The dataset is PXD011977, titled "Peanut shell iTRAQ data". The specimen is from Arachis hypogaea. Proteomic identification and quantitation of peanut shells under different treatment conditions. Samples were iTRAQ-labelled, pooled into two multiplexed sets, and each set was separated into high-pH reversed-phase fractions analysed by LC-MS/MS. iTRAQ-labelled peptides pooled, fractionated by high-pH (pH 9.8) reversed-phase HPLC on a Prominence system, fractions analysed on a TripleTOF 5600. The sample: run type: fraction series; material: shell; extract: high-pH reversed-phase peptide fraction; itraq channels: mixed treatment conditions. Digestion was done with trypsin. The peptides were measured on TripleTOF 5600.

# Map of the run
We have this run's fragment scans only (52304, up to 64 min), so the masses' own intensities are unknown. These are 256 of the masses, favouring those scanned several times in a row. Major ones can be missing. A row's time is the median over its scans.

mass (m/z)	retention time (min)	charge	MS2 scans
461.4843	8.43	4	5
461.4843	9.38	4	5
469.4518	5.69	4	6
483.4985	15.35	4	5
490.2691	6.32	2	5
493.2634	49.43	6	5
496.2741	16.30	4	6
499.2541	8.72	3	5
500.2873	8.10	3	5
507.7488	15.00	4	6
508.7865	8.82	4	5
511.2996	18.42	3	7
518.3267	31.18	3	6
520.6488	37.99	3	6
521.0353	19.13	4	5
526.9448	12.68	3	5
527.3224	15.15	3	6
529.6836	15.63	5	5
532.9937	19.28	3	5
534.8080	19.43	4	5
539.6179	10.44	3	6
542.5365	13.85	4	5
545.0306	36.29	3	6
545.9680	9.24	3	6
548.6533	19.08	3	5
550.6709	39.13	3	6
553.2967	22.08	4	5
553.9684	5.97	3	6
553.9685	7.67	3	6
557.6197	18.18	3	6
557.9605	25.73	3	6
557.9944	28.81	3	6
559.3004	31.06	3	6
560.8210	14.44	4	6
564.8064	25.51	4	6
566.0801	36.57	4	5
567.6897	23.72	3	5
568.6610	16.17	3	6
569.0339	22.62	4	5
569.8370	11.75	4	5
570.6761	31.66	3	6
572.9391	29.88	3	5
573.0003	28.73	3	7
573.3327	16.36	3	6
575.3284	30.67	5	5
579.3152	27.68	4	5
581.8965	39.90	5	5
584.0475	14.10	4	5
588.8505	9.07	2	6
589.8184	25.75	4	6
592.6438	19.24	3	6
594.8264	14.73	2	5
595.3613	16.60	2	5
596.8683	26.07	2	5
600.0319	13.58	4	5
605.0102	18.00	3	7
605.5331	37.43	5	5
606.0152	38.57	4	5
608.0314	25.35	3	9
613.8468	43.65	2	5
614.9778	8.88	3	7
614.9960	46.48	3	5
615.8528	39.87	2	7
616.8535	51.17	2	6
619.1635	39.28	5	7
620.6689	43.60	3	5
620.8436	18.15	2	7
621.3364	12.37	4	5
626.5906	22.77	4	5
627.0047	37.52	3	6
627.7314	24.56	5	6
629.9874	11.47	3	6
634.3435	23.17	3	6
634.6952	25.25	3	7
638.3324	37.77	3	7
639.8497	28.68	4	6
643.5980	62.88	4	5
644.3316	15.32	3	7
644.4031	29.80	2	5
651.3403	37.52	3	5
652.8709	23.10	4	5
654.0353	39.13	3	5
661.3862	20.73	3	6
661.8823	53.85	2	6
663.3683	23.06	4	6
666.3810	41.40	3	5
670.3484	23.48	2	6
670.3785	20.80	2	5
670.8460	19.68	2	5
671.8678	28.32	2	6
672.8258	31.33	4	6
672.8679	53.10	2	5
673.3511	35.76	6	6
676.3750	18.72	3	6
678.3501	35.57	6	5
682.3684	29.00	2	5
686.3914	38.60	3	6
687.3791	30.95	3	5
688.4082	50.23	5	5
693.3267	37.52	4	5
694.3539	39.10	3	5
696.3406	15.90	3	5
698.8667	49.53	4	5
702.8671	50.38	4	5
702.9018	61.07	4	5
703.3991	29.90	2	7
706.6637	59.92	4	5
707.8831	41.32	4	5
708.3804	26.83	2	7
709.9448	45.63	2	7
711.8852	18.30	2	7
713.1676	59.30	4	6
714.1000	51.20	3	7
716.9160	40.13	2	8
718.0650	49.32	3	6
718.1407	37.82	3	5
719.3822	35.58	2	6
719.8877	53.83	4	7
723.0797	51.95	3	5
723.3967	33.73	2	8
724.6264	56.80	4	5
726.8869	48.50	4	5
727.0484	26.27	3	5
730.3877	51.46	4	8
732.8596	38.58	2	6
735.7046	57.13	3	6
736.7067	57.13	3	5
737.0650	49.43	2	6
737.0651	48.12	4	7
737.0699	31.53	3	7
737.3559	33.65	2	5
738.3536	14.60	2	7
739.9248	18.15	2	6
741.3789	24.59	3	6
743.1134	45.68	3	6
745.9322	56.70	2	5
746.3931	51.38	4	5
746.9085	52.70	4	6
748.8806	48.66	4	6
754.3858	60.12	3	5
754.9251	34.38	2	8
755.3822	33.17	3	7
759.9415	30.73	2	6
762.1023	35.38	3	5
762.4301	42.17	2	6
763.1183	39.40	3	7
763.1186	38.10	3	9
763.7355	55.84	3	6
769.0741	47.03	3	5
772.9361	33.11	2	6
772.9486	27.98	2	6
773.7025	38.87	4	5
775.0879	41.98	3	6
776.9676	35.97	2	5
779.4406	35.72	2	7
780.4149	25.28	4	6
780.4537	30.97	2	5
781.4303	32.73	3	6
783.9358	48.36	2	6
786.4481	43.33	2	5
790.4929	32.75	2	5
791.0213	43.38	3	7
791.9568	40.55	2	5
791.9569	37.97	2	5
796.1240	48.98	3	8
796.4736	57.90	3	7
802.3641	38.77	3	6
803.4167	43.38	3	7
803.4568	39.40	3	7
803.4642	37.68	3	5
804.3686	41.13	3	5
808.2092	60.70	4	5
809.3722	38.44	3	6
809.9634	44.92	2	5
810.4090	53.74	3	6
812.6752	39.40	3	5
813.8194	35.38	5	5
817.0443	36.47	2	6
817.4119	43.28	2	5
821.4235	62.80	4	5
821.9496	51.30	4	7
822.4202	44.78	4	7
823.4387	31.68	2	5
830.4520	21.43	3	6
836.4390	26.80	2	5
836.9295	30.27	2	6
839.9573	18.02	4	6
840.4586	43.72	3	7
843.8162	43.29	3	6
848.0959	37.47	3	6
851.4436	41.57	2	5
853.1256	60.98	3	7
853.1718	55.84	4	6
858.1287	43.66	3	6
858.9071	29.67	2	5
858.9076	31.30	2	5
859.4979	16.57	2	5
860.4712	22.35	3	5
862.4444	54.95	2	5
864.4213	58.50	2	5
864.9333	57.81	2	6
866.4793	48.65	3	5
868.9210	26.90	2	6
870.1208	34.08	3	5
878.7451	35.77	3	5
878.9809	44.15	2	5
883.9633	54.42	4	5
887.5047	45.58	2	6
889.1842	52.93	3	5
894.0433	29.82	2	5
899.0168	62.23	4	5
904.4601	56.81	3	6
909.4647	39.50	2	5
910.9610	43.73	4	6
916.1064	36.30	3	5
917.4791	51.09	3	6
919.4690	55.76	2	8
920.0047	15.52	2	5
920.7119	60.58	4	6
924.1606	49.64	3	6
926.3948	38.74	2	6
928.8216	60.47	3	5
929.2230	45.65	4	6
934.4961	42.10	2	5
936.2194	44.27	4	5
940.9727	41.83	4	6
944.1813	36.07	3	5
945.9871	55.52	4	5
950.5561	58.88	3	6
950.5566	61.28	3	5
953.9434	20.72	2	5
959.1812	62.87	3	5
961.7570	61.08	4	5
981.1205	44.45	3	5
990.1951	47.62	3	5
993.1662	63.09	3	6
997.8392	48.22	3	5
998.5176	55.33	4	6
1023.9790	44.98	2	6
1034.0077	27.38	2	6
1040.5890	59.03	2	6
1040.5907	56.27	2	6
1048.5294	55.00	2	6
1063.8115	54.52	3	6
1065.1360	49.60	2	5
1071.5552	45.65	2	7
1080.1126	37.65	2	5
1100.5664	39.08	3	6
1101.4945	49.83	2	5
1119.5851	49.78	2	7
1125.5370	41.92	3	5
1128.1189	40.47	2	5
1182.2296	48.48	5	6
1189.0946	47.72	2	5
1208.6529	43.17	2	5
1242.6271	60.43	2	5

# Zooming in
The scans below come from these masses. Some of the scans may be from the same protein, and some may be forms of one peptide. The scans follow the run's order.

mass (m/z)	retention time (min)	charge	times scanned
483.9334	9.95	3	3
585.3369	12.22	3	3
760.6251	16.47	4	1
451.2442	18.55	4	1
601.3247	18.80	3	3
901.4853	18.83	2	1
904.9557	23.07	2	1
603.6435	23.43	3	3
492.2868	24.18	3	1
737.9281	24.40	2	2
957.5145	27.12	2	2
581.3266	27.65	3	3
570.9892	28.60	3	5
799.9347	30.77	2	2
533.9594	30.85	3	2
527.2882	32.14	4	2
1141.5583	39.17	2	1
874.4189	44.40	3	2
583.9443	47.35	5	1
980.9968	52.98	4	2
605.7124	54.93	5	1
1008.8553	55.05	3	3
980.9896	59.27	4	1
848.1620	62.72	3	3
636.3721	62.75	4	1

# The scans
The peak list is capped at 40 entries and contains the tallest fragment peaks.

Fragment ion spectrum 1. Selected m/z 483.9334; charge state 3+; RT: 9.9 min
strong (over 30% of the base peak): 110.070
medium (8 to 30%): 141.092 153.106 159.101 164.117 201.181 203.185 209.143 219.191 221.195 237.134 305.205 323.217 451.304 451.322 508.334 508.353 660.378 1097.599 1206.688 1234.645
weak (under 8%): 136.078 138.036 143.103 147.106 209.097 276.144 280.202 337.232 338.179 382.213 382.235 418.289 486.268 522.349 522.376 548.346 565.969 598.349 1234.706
Peptide call: HVTFLADGSAK[iTRAQ8plex]
Chance of being right: 30%
Annotated peaks: 110.070 is imm H; 209.143 is a2; 237.134 is b2; 338.179 is b3; 382.213 is y5-H2O++; 451.322 is y1; 522.349 is y2

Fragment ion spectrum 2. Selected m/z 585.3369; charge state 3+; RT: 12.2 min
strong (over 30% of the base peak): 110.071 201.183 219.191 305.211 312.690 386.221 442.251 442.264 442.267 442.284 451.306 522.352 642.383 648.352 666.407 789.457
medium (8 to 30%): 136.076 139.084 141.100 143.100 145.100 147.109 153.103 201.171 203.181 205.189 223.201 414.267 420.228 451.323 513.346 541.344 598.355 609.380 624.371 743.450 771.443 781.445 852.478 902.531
Peptide call: [iTRAQ8plex]-HVTFLADGSAK[iTRAQ8plex]
Chance of being right: 99%
Annotated peaks: 110.071 is imm H; 305.211 is intact tag; 312.690 is b3-H2O++; 386.221 is b4-H2O++; 442.267 is b1; 451.323 is y1; 513.346 is a2; 522.352 is y2; 541.344 is b2; 609.380 is y3; 624.371 is b3-H2O; 642.383 is b3; 648.352 is y10-NH3++; 666.407 is y4; 771.443 is b4-H2O; 781.445 is y5; 789.457 is b4; 852.478 is y6; 902.531 is b5

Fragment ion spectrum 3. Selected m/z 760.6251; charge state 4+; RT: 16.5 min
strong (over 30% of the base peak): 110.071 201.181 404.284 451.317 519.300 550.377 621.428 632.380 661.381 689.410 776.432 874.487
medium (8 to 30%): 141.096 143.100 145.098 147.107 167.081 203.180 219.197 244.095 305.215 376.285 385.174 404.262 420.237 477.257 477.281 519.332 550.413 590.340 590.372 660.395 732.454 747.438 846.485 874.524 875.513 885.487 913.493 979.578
Peptide call: [iTRAQ8plex]-VDIGANPSAEGGEEDESVDDQAVK[iTRAQ8plex]
Chance of being right: 90%
Annotated peaks: 376.285 is a1; 404.284 is b1; 451.317 is y1; 519.300 is b2; 550.377 is y2; 621.428 is y3; 632.380 is b3; 689.410 is b4; 732.454 is y4-NH3; 846.485 is y5-H2O; 874.487 is b6

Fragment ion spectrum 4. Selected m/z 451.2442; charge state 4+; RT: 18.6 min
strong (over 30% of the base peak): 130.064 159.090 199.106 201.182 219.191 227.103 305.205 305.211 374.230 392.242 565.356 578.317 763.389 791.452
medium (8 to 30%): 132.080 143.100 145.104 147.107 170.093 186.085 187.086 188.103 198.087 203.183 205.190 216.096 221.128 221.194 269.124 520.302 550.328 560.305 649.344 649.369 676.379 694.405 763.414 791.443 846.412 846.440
Peptide call: [iTRAQ8plex]-SWANTFPENK[iTRAQ8plex]
Chance of being right: 99%
Annotated peaks: 159.090 is imm W; 305.211 is intact tag; 392.242 is b1; 550.328 is a2; 560.305 is b2-H2O; 565.356 is y2; 578.317 is b2; 649.369 is b3; 676.379 is y3-H2O; 694.405 is y3; 763.414 is b4; 791.452 is y4; 846.440 is b5-H2O

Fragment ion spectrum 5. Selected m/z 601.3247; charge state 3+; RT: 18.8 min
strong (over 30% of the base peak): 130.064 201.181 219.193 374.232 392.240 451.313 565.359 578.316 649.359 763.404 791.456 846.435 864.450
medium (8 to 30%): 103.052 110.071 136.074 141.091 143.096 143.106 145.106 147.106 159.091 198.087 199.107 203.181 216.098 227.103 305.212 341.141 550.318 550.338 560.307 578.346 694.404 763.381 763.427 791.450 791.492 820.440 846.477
The same neutral mass as scan 4, at another charge and at about the same time. Shared peaks include scan 4's b1, b2, b3, b4, y2, y3 and y4.
Peptide call: [iTRAQ8plex]-SWANTFPENK[iTRAQ8plex]
Chance of being right: 99%
Annotated peaks: 159.091 is imm W; 198.087 is int. NT-H2O; 199.107 is int. PE-CO; 216.098 is int. NT; 227.103 is int. PE; 305.212 is intact tag; 392.240 is b1; 451.313 is y1; 550.338 is a2; 560.307 is b2-H2O; 565.359 is y2; 578.316 is b2; 649.359 is b3; 694.404 is y3; 763.404 is b4; 791.456 is y4; 846.435 is b5-H2O; 864.450 is b5

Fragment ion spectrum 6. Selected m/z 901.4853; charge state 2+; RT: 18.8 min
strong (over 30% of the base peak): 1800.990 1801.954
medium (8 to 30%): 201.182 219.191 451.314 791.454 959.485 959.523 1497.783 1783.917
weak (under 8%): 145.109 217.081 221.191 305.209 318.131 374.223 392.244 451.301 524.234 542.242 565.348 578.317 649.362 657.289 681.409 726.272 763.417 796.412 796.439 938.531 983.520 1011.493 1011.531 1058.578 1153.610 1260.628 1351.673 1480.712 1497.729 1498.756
The same neutral mass as scan 5, at another charge and at about the same time. Shared peaks include that scan's b1, b2, b3, b4, y1 and y4.
Peptide call: [iTRAQ8plex]-SWANTFPENK[iTRAQ8plex]
Chance of being right: 99%
Annotated peaks: 392.244 is b1; 451.314 is y1; 578.317 is b2; 649.362 is b3; 763.417 is b4; 791.454 is y4; 938.531 is y5; 983.520 is a6; 1011.531 is b6; 1153.610 is y7; 1351.673 is b9

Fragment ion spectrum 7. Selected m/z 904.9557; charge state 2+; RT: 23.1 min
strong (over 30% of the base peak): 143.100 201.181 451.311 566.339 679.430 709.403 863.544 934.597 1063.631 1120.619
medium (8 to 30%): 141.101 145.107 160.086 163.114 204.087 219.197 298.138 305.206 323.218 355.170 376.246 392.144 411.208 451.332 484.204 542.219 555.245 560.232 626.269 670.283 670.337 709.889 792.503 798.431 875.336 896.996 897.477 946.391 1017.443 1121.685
Peptide call: FEDPAEGEAALIDK[iTRAQ8plex]
Chance of being right: 99%
Annotated peaks: 298.138 is int. PAE; 392.144 is b3; 451.311 is y1; 484.204 is int. PAEGE; 542.219 is b5-H2O; 560.232 is b5; 566.339 is y2; 679.430 is y3; 709.403 is y11++; 792.503 is y4; 863.544 is y5; 875.336 is b8; 934.597 is y6; 946.391 is b9; 1063.631 is y7

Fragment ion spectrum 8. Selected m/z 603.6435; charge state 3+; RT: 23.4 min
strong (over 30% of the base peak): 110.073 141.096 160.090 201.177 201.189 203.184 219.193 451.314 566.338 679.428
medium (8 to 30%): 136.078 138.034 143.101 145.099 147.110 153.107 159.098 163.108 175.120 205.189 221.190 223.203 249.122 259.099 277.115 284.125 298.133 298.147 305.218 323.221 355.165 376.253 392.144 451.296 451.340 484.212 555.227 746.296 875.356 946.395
Same neutral mass as scan 7, in a different charge state and at about the same time. Shared peaks include scan 7's b3, b8, b9, y1, y2 and y3.
Peptide call: FEDPAEGEAALIDK[iTRAQ8plex]
Chance of being right: 99%
Annotated peaks: 249.122 is a2; 277.115 is b2; 284.125 is int. DPA; 392.144 is b3; 451.314 is y1; 566.338 is y2; 679.428 is y3; 746.296 is b7; 875.356 is b8; 946.395 is b9

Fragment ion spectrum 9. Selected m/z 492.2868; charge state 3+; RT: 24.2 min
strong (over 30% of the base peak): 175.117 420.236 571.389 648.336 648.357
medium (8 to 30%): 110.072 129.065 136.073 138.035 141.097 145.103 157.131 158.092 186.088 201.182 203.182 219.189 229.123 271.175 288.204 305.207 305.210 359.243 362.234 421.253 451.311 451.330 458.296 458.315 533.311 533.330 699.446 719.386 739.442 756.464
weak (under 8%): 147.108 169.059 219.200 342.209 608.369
Peptide call: [iTRAQ8plex]-DIDAGQLVALR
Chance of being right: 99%
Annotated peaks: 129.065 is int. AG; 158.092 is y1-NH3; 175.117 is y1; 186.088 is int. GQ; 271.175 is y2-NH3; 288.204 is y2; 305.210 is intact tag; 342.209 is y3-NH3; 359.243 is y3; 420.236 is b1; 458.315 is y4; 533.330 is b2; 571.389 is y5; 648.357 is b3; 699.446 is y6; 719.386 is b4; 739.442 is y7-NH3; 756.464 is y7

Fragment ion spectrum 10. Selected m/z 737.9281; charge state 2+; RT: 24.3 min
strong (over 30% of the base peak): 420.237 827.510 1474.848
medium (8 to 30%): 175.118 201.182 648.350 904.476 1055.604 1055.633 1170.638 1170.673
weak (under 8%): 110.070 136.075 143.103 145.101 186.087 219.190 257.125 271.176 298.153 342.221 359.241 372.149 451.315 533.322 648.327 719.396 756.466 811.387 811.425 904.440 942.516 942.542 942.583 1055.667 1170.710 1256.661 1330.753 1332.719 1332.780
The same neutral mass as scan 9, at another charge and at about the same time. Shared peaks include scan 9's b1, b2, b3, b4, y1, y3 and y7.
Peptide call: [iTRAQ8plex]-DIDAGQLVALR
Chance of being right: 99%
Annotated peaks: 175.118 is y1; 186.087 is int. GQ; 257.125 is int. AGQ; 271.176 is y2-NH3; 359.241 is y3; 372.149 is int. DAGQ; 420.237 is b1; 533.322 is b2; 648.350 is b3; 719.396 is b4; 756.466 is y7; 827.510 is y8; 904.476 is b6; 942.542 is y9; 1055.633 is y10; 1170.638 is b9-NH3; 1474.848 is parent

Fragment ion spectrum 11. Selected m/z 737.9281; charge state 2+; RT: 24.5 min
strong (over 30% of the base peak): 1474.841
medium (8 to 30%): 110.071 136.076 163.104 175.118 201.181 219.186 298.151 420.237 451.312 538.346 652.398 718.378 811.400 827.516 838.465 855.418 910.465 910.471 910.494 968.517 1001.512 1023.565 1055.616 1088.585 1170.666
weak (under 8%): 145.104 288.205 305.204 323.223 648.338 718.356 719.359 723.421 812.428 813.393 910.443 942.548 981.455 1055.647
The same precursor as scan 10 and at about the same time. Shared peaks include scan 10's b1, b3, y1, y8, y9 and y10.
Peptide call: [iTRAQ8plex]-DIDAGQLVALR
Chance of being right: 90%
Annotated peaks: 175.118 is y1; 288.205 is y2; 420.237 is b1; 648.338 is b3; 827.516 is y8; 942.548 is y9; 1055.616 is y10; 1474.841 is parent

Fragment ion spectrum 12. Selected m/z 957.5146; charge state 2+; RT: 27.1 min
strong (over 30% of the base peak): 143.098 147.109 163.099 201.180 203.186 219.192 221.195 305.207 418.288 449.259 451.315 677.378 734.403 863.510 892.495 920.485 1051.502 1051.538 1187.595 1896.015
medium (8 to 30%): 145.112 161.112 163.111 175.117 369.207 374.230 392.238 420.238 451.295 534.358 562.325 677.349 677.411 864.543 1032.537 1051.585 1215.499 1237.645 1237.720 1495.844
Peptide call: [iTRAQ8plex]-SGLDGWMPESVK[iTRAQ8plex]
Chance of being right: 99%
Annotated peaks: 392.238 is b1; 449.259 is b2; 451.315 is y1; 534.358 is a3; 677.378 is b4; 734.403 is b5; 863.510 is y5; 920.485 is b6; 1051.502 is b7; 1237.645 is y8

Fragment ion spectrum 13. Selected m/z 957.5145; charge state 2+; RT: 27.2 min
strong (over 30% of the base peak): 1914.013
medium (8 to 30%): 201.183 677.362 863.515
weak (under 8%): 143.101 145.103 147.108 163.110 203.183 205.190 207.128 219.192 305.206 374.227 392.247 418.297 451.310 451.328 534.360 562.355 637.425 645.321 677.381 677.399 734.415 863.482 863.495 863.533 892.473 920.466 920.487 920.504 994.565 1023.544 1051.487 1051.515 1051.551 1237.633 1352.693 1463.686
Same precursor as scan 12 and at about the same time. Shared peaks include scan 12's b1, b4, b5, b6, b7, y1, y5 and y8.
Peptide call: [iTRAQ8plex]-SGLDGWMPESVK[iTRAQ8plex]
Chance of being right: 99%
Annotated peaks: 392.247 is b1; 451.310 is y1; 534.360 is a3; 562.355 is b3; 637.425 is y3; 677.381 is b4; 734.415 is b5; 863.515 is y5; 920.487 is b6; 994.565 is y6; 1051.515 is b7; 1237.633 is y8; 1352.693 is y9; 1463.686 is b11

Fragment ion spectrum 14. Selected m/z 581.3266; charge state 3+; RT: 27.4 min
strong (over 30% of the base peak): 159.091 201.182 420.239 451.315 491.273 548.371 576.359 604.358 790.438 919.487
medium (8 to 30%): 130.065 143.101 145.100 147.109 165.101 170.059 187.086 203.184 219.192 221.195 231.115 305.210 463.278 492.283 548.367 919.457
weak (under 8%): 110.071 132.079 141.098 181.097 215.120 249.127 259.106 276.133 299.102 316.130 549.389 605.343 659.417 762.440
Peptide call: [iTRAQ8plex]-DALWEFQPK[iTRAQ8plex]
Chance of being right: 99%
Annotated peaks: 159.091 is imm W; 276.133 is int. FQ; 305.210 is intact tag; 316.130 is int. WE; 420.239 is b1; 451.315 is y1; 463.278 is a2; 491.273 is b2; 548.371 is y2; 576.359 is a3; 604.358 is b3; 762.440 is a4; 790.438 is b4; 919.487 is b5

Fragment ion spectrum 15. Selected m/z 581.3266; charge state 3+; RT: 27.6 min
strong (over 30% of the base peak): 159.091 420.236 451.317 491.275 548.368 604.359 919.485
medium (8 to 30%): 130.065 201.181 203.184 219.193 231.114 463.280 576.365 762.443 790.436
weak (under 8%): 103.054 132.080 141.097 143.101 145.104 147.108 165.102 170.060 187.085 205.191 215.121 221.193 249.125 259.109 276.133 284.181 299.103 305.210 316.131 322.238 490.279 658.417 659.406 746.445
Same precursor as scan 14 and at about the same time. Shared peaks include scan 14's b1, b2, b3, b4, b5, y1 and y2.
Peptide call: [iTRAQ8plex]-DALWEFQPK[iTRAQ8plex]
Chance of being right: 99%
Annotated peaks: 159.091 is imm W; 276.133 is int. FQ; 305.210 is intact tag; 420.236 is b1; 451.317 is y1; 463.280 is a2; 491.275 is b2; 548.368 is y2; 576.365 is a3; 604.359 is b3; 658.417 is y3-H2O; 659.406 is y3-NH3; 762.443 is a4; 790.436 is b4; 919.485 is b5

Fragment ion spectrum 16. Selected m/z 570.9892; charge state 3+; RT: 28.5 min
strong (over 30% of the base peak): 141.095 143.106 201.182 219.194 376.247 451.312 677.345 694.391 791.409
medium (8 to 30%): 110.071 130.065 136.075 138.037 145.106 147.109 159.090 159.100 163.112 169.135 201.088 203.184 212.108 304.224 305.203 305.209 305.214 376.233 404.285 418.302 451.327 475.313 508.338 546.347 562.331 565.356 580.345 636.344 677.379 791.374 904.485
Peptide call: [iTRAQ8plex]-AWDNLLENK[iTRAQ8plex]
Chance of being right: 99%
Annotated peaks: 159.090 is imm W; 305.209 is intact tag; 376.247 is b1; 451.312 is y1; 562.331 is b2; 565.356 is y2; 677.345 is b3; 677.379 is y3-NH3; 694.391 is y3; 791.409 is b4; 904.485 is b5

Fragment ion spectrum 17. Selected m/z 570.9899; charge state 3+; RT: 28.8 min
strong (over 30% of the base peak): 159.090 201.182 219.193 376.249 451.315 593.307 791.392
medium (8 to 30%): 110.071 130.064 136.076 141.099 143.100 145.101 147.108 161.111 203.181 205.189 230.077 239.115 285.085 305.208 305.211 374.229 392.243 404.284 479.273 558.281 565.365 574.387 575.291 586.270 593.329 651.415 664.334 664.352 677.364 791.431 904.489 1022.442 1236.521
The same precursor as scan 16 and at about the same time. The peaks in common include that scan's b1, b4, b5, y1 and y2.
Peptide call: [iTRAQ8plex]-AWDNLLENK[iTRAQ8plex]
Chance of being right: 99%
Annotated peaks: 159.090 is imm W; 305.211 is intact tag; 376.249 is b1; 451.315 is y1; 565.365 is y2; 677.364 is b3; 791.392 is b4; 904.489 is b5

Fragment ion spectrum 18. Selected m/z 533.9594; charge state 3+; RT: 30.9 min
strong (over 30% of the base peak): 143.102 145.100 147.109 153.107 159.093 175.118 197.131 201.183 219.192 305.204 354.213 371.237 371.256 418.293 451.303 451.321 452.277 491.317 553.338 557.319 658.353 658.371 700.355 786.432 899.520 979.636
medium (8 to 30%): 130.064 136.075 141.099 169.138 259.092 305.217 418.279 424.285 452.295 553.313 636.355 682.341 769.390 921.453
Peptide call: [iTRAQ8plex]-FTM[Oxidation]LQTWPVR isolated at M+1
Chance of being right: 99%
Annotated peaks: 159.093 is imm W; 175.118 is y1; 354.213 is y3-NH3; 371.237 is y3; 424.285 is a1; 452.277 is b1; 553.338 is b2; 557.319 is y4; 658.371 is y5; 682.341 is b3-H2O; 700.355 is b3; 769.390 is y6-NH3; 786.432 is y6; 899.520 is y7

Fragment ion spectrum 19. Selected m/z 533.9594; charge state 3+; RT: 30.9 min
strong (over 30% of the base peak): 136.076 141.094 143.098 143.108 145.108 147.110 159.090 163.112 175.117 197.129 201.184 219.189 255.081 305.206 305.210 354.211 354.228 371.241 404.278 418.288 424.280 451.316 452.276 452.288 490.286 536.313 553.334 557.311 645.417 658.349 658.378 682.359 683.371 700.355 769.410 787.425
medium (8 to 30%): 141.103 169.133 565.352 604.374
Peptide call: [iTRAQ8plex]-FTM[Oxidation]LQTWPVR isolated at M+1
Chance of being right: 98%
Annotated peaks: 159.090 is imm W; 175.117 is y1; 305.210 is intact tag; 354.211 is y3-NH3; 371.241 is y3; 424.280 is a1; 452.276 is b1; 553.334 is b2; 557.311 is y4; 658.349 is y5; 682.359 is b3-H2O; 700.355 is b3

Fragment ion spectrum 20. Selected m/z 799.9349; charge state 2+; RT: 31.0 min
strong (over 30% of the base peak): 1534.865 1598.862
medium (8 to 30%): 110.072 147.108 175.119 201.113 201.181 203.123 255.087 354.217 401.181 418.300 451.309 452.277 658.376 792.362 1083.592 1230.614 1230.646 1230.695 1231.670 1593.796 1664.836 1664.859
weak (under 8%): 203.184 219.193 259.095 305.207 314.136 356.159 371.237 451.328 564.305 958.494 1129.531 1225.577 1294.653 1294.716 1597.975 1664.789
Peptide call: [iTRAQ8plex]-FTM[Oxidation]LQTWPVR
Chance of being right: 90%
Annotated peaks: 175.119 is y1; 354.217 is y3-NH3; 371.237 is y3; 452.277 is b1; 658.376 is y5; 1083.592 is y9-CH4SO; 1598.862 is parent

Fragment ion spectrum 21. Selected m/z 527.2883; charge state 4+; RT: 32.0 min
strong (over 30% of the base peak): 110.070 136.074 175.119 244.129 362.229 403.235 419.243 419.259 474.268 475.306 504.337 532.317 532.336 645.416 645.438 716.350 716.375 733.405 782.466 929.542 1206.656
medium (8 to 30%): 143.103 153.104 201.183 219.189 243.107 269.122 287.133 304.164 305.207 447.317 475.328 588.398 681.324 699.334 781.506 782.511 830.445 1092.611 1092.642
Peptide call: [iTRAQ8plex]-NIIHFYNLANQAVER
Chance of being right: 99%
Annotated peaks: 110.070 is imm H; 136.074 is imm Y; 175.119 is y1; 243.107 is int. NQ; 287.133 is y2-NH3; 304.164 is y2; 403.235 is y3; 419.259 is b1; 474.268 is y4; 504.337 is a2; 532.336 is b2; 645.416 is b3; 699.334 is y6-NH3; 716.375 is y6; 929.542 is b5; 1092.611 is b6; 1206.656 is b7

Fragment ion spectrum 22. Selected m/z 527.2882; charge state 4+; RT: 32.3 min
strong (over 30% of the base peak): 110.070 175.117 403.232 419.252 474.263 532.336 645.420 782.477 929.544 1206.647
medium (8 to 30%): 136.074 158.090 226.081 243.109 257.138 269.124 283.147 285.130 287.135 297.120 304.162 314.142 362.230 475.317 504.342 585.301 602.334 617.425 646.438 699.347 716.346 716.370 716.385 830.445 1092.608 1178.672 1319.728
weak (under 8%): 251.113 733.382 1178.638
The same precursor as scan 21 and at about the same time. Recurring here: that scan's b5, b6, b7, y1, y2, y3, y4 and y6.
Peptide call: [iTRAQ8plex]-NIIHFYNLANQAVER
Chance of being right: 99%
Annotated peaks: 110.070 is imm H; 136.074 is imm Y; 158.090 is y1-NH3; 175.117 is y1; 243.109 is int. NQ; 257.138 is int. HF-CO; 285.130 is int. HF; 287.135 is y2-NH3; 304.162 is y2; 314.142 is int. ANQ; 403.232 is y3; 419.252 is b1; 474.263 is y4; 504.342 is a2; 532.336 is b2; 585.301 is y5-NH3; 617.425 is a3; 645.420 is b3; 716.370 is y6; 782.477 is b4; 929.544 is b5; 1092.608 is b6; 1206.647 is b7; 1319.728 is b8

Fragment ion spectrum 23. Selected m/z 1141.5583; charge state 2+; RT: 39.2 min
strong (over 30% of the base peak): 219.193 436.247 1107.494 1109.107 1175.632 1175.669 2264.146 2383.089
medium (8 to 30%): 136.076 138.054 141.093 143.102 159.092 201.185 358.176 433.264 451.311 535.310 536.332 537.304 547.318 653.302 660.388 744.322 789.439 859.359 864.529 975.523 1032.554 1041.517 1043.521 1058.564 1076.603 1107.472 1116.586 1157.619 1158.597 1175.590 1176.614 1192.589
Peptide call: [iTRAQ8plex]-QNIEWTVPEGGGGPGYSVM
Chance of being right: 90%
Annotated peaks: 136.076 is imm Y; 159.092 is imm W; 433.264 is b1; 547.318 is b2; 653.302 is y6; 660.388 is b3; 789.439 is b4; 975.523 is b5; 1058.564 is b6-H2O; 1107.472 is y12; 1157.619 is b7-H2O; 1158.597 is b7-NH3; 1175.632 is b7

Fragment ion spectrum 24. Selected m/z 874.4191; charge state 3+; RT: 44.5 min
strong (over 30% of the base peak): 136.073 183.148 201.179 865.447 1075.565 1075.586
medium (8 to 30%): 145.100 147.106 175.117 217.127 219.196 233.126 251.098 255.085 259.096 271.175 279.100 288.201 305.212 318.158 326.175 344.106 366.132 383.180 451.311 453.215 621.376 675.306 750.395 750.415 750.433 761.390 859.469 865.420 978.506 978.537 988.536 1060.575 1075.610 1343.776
Peptide call: TSGGPFIATSYDYDAPIDEYGIIR
Chance of being right: 90%
Annotated peaks: 136.073 is imm Y; 175.117 is y1; 271.175 is y2-NH3; 288.201 is y2; 326.175 is int. PID; 366.132 is int. SYD; 621.376 is y5; 675.306 is int. PIDEYG; 750.415 is y6; 865.447 is y7; 978.537 is y8; 1075.586 is y9

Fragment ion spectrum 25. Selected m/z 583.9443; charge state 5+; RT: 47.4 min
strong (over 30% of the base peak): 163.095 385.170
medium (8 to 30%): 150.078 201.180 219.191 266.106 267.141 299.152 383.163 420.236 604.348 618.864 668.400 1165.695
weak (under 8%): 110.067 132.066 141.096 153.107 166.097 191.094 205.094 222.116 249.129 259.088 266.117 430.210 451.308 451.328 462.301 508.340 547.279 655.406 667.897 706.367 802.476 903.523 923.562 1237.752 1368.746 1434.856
Peptide call: [iTRAQ8plex]-K[iTRAQ8plex]GEIEAVVIATGVHTFFGK[iTRAQ8plex]
Chance of being right: 99%
Annotated peaks: 451.308 is y1; 462.301 is b3++; 508.340 is y2; 618.864 is b6++; 655.406 is y3; 668.400 is b7++; 802.476 is y4; 903.523 is y5; 923.562 is b3; 1165.695 is b5; 1368.746 is y10; 1434.856 is b8

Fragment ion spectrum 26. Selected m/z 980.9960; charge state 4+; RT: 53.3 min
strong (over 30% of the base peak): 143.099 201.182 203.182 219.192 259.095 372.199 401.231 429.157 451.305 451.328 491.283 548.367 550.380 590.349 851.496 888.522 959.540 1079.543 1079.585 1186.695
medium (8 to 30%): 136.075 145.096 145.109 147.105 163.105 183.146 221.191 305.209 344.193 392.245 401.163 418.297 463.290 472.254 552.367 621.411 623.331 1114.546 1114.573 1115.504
Peptide call: [iTRAQ8plex]-WVIQGAINVDIGANPSAEGGEEDESVDDQAVK[iTRAQ8plex]
Chance of being right: 60%
Annotated peaks: 305.209 is intact tag; 451.305 is y1; 463.290 is a1; 491.283 is b1; 550.380 is y2; 590.349 is b2; 621.411 is y3; 888.522 is b5; 959.540 is b6; 1186.695 is b8

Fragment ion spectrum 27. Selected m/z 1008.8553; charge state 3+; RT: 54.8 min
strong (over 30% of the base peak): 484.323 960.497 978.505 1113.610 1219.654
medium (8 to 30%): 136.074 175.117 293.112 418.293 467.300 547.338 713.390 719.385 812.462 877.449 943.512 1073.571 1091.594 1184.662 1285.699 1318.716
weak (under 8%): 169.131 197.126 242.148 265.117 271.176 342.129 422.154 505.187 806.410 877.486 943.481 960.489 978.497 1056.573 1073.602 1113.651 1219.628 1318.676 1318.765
Peptide call: [iTRAQ8plex]-LEGDSATIQVYEETAGLMVNDPVLR
Chance of being right: 99%
Annotated peaks: 136.074 is imm Y; 175.117 is y1; 242.148 is int. IQ; 265.117 is int. YE-CO; 271.176 is y2-NH3; 293.112 is int. YE; 418.293 is b1; 422.154 is int. YEE; 467.300 is y4-NH3; 484.323 is y4; 547.338 is b2; 713.390 is y6; 719.385 is b4; 806.410 is b5; 812.462 is y7; 877.449 is b6; 943.512 is y8; 960.497 is b7-H2O; 978.505 is b7; 1056.573 is y9; 1073.571 is b8-H2O; 1091.594 is b8; 1113.610 is y10; 1184.662 is y11; 1219.654 is b9; 1285.699 is y12; 1318.716 is b10

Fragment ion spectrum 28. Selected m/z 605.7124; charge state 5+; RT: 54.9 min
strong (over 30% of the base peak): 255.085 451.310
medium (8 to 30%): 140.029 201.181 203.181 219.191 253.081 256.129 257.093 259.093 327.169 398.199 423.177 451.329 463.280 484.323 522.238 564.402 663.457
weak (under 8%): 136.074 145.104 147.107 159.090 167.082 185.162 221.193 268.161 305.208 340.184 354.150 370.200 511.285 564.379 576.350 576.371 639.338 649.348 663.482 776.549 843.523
Peptide call: [iTRAQ8plex]-LEGDSATIQVYEETAGLMVNDPVLR
Chance of being right: 60%
Annotated peaks: 136.074 is imm Y; 484.323 is y4; 576.371 is a3

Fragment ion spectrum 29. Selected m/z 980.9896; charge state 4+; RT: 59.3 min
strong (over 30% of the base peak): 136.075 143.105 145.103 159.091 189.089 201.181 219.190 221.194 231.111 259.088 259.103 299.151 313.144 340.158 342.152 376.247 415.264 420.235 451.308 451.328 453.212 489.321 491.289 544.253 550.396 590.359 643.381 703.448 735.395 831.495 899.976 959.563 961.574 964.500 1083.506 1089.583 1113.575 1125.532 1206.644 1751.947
Peptide call: [iTRAQ8plex]-WVIQGAINVDIGANPSAEGGEEDESVDDQAVK[iTRAQ8plex]
Chance of being right: 60%
Annotated peaks: 159.091 is imm W; 491.289 is b1; 550.396 is y2; 590.359 is b2; 703.448 is b3; 831.495 is b4; 959.563 is b6; 1083.506 is y18++

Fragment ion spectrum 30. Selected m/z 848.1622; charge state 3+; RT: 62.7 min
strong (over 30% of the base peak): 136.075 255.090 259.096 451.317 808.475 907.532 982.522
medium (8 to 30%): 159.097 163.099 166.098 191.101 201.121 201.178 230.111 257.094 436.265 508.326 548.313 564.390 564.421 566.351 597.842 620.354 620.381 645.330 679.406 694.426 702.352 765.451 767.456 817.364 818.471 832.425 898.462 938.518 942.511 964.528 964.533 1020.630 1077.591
Peptide call: [iTRAQ8plex]-MIAFNTLVVTQLVEDIK[iTRAQ8plex]
Chance of being right: 90%
Annotated peaks: 451.317 is y1; 620.381 is b3; 767.456 is b4; 808.475 is y4; 907.532 is y5; 964.528 is b6-H2O; 982.522 is b6; 1020.630 is y6; 1077.591 is b7-H2O

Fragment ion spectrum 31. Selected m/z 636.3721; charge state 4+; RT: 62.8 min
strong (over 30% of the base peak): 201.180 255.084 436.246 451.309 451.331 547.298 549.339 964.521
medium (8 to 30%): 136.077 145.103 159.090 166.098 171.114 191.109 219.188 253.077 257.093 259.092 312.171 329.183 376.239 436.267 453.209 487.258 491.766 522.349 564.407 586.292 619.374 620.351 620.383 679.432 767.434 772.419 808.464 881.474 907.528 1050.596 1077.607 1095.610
The same neutral mass as scan 30, at another charge and at about the same time. The peaks in common include that scan's b3, y1, y4 and y5.
Peptide call: [iTRAQ8plex]-MIAFNTLVVTQLVEDIK[iTRAQ8plex]
Chance of being right: 99%
Annotated peaks: 436.246 is b1; 451.309 is y1; 549.339 is b2; 564.407 is y2; 620.383 is b3; 679.432 is y3; 767.434 is b4; 808.464 is y4; 881.474 is b5; 907.528 is y5; 964.521 is b6-H2O; 1077.607 is b7-H2O; 1095.610 is b7

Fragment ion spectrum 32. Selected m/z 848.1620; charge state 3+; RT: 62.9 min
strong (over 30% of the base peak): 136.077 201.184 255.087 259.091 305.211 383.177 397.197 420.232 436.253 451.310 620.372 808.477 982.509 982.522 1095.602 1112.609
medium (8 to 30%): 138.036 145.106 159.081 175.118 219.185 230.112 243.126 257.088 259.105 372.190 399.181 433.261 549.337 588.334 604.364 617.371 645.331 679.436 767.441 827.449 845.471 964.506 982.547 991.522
The same precursor as scan 30 and at about the same time. Shared peaks include that scan's b3, b4, b6, y1 and y4.
Peptide call: [iTRAQ8plex]-MIAFNTLVVTQLVEDIK[iTRAQ8plex]
Chance of being right: 99%
Annotated peaks: 305.211 is intact tag; 436.253 is b1; 451.310 is y1; 549.337 is b2; 620.372 is b3; 679.436 is y3; 767.441 is b4; 808.477 is y4; 964.506 is b6-H2O; 982.522 is b6; 1095.602 is b7

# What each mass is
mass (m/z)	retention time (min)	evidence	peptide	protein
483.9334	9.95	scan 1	HVTFLADGSAK[iTRAQ8plex] (only a guess)	Glutaredoxin-dependent peroxiredoxin (Q06H32), if the peptide is right
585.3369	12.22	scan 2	[iTRAQ8plex]-HVTFLADGSAK[iTRAQ8plex]	Glutaredoxin-dependent peroxiredoxin (Q06H32)
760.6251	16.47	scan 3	[iTRAQ8plex]-VDIGANPSAEGGEEDESVDDQAVK[iTRAQ8plex]	Translationally-controlled tumor protein homolog (A0A6B9VAY7)
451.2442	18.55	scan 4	[iTRAQ8plex]-SWANTFPENK[iTRAQ8plex]	Glutaredoxin-dependent peroxiredoxin (Q06H32)
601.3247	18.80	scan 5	[iTRAQ8plex]-SWANTFPENK[iTRAQ8plex]	Glutaredoxin-dependent peroxiredoxin (Q06H32)
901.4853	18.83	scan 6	[iTRAQ8plex]-SWANTFPENK[iTRAQ8plex]	Glutaredoxin-dependent peroxiredoxin (Q06H32)
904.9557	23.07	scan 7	FEDPAEGEAALIDK[iTRAQ8plex]	V-type proton ATPase catalytic subunit A (A0A445DLJ6)
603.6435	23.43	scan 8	FEDPAEGEAALIDK[iTRAQ8plex]	V-type proton ATPase catalytic subunit A (A0A445DLJ6)
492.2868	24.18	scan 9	[iTRAQ8plex]-DIDAGQLVALR	Protein TIC110 (A0A444YBN6)
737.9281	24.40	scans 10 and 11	[iTRAQ8plex]-DIDAGQLVALR	Protein TIC110 (A0A444YBN6)
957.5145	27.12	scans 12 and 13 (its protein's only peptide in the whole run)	[iTRAQ8plex]-SGLDGWMPESVK[iTRAQ8plex]	Embryo-specific protein (A0A6B9VHD9) (rests on one peptide)
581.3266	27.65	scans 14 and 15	[iTRAQ8plex]-DALWEFQPK[iTRAQ8plex]	V-type proton ATPase catalytic subunit A (A0A445DLJ6)
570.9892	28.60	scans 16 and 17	[iTRAQ8plex]-AWDNLLENK[iTRAQ8plex]	Plasma membrane ATPase (A0A444YUK8)
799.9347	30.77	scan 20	[iTRAQ8plex]-FTM[Oxidation]LQTWPVR	V-type proton ATPase catalytic subunit A (A0A445DLJ6)
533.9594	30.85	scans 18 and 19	[iTRAQ8plex]-FTM[Oxidation]LQTWPVR isolated at M+1	V-type proton ATPase catalytic subunit A (A0A445DLJ6)
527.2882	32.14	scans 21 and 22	[iTRAQ8plex]-NIIHFYNLANQAVER	V-type proton ATPase catalytic subunit A (A0A445DLJ6)
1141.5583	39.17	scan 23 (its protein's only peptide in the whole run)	[iTRAQ8plex]-QNIEWTVPEGGGGPGYSVM	Electron transfer flavoprotein-ubiquinone oxidoreductase (A0A445BV27) (rests on one peptide)
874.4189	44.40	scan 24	TSGGPFIATSYDYDAPIDEYGIIR	Beta-galactosidase (A0A445BVV8)
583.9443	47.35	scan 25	[iTRAQ8plex]-K[iTRAQ8plex]GEIEAVVIATGVHTFFGK[iTRAQ8plex]	Plasma membrane ATPase (A0A444YUK8)
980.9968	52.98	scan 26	[iTRAQ8plex]-WVIQGAINVDIGANPSAEGGEEDESVDDQAVK[iTRAQ8plex] (uncertain)	Translationally-controlled tumor protein homolog (A0A6B9VAY7), if the peptide is right
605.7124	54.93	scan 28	[iTRAQ8plex]-LEGDSATIQVYEETAGLMVNDPVLR (uncertain)	V-type proton ATPase catalytic subunit A (A0A445DLJ6), if the peptide is right
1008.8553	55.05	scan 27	[iTRAQ8plex]-LEGDSATIQVYEETAGLMVNDPVLR	V-type proton ATPase catalytic subunit A (A0A445DLJ6)
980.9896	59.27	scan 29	[iTRAQ8plex]-WVIQGAINVDIGANPSAEGGEEDESVDDQAVK[iTRAQ8plex] (uncertain)	Translationally-controlled tumor protein homolog (A0A6B9VAY7), if the peptide is right
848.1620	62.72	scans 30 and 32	[iTRAQ8plex]-MIAFNTLVVTQLVEDIK[iTRAQ8plex]	Protein TIC110 (A0A444YBN6)
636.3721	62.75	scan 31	[iTRAQ8plex]-MIAFNTLVVTQLVEDIK[iTRAQ8plex]	Protein TIC110 (A0A444YBN6)

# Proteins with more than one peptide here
- Scans 2, 4, 5 and 6: 2 peptides of Glutaredoxin-dependent peroxiredoxin (Ahy_B05g074802, Q06H32). These scans cover residues 87-107 of its 162 residues. Scan 1 may belong here too.
- Scans 7, 8, 14, 15, 18, 19, 20, 21, 22 and 27: 5 peptides of V-type proton ATPase catalytic subunit A (Ahy_A04g021649, A0A445DLJ6). These scans cover residues 144-168, 217-225, 289-298, 630-644 and 674-687 of its 707 residues. Scan 28 may belong here too.
- Scans 9, 10, 11, 30, 31 and 32: 2 peptides of Protein TIC110 (Ahy_B07g087254, A0A444YBN6). These scans cover residues 303-313 and 691-707 of its 1067 residues.
- Scans 16, 17 and 25: 2 peptides of Plasma membrane ATPase (Ahy_B06g085453, A0A444YUK8). These scans cover residues 206-224 and 851-859 of its 951 residues.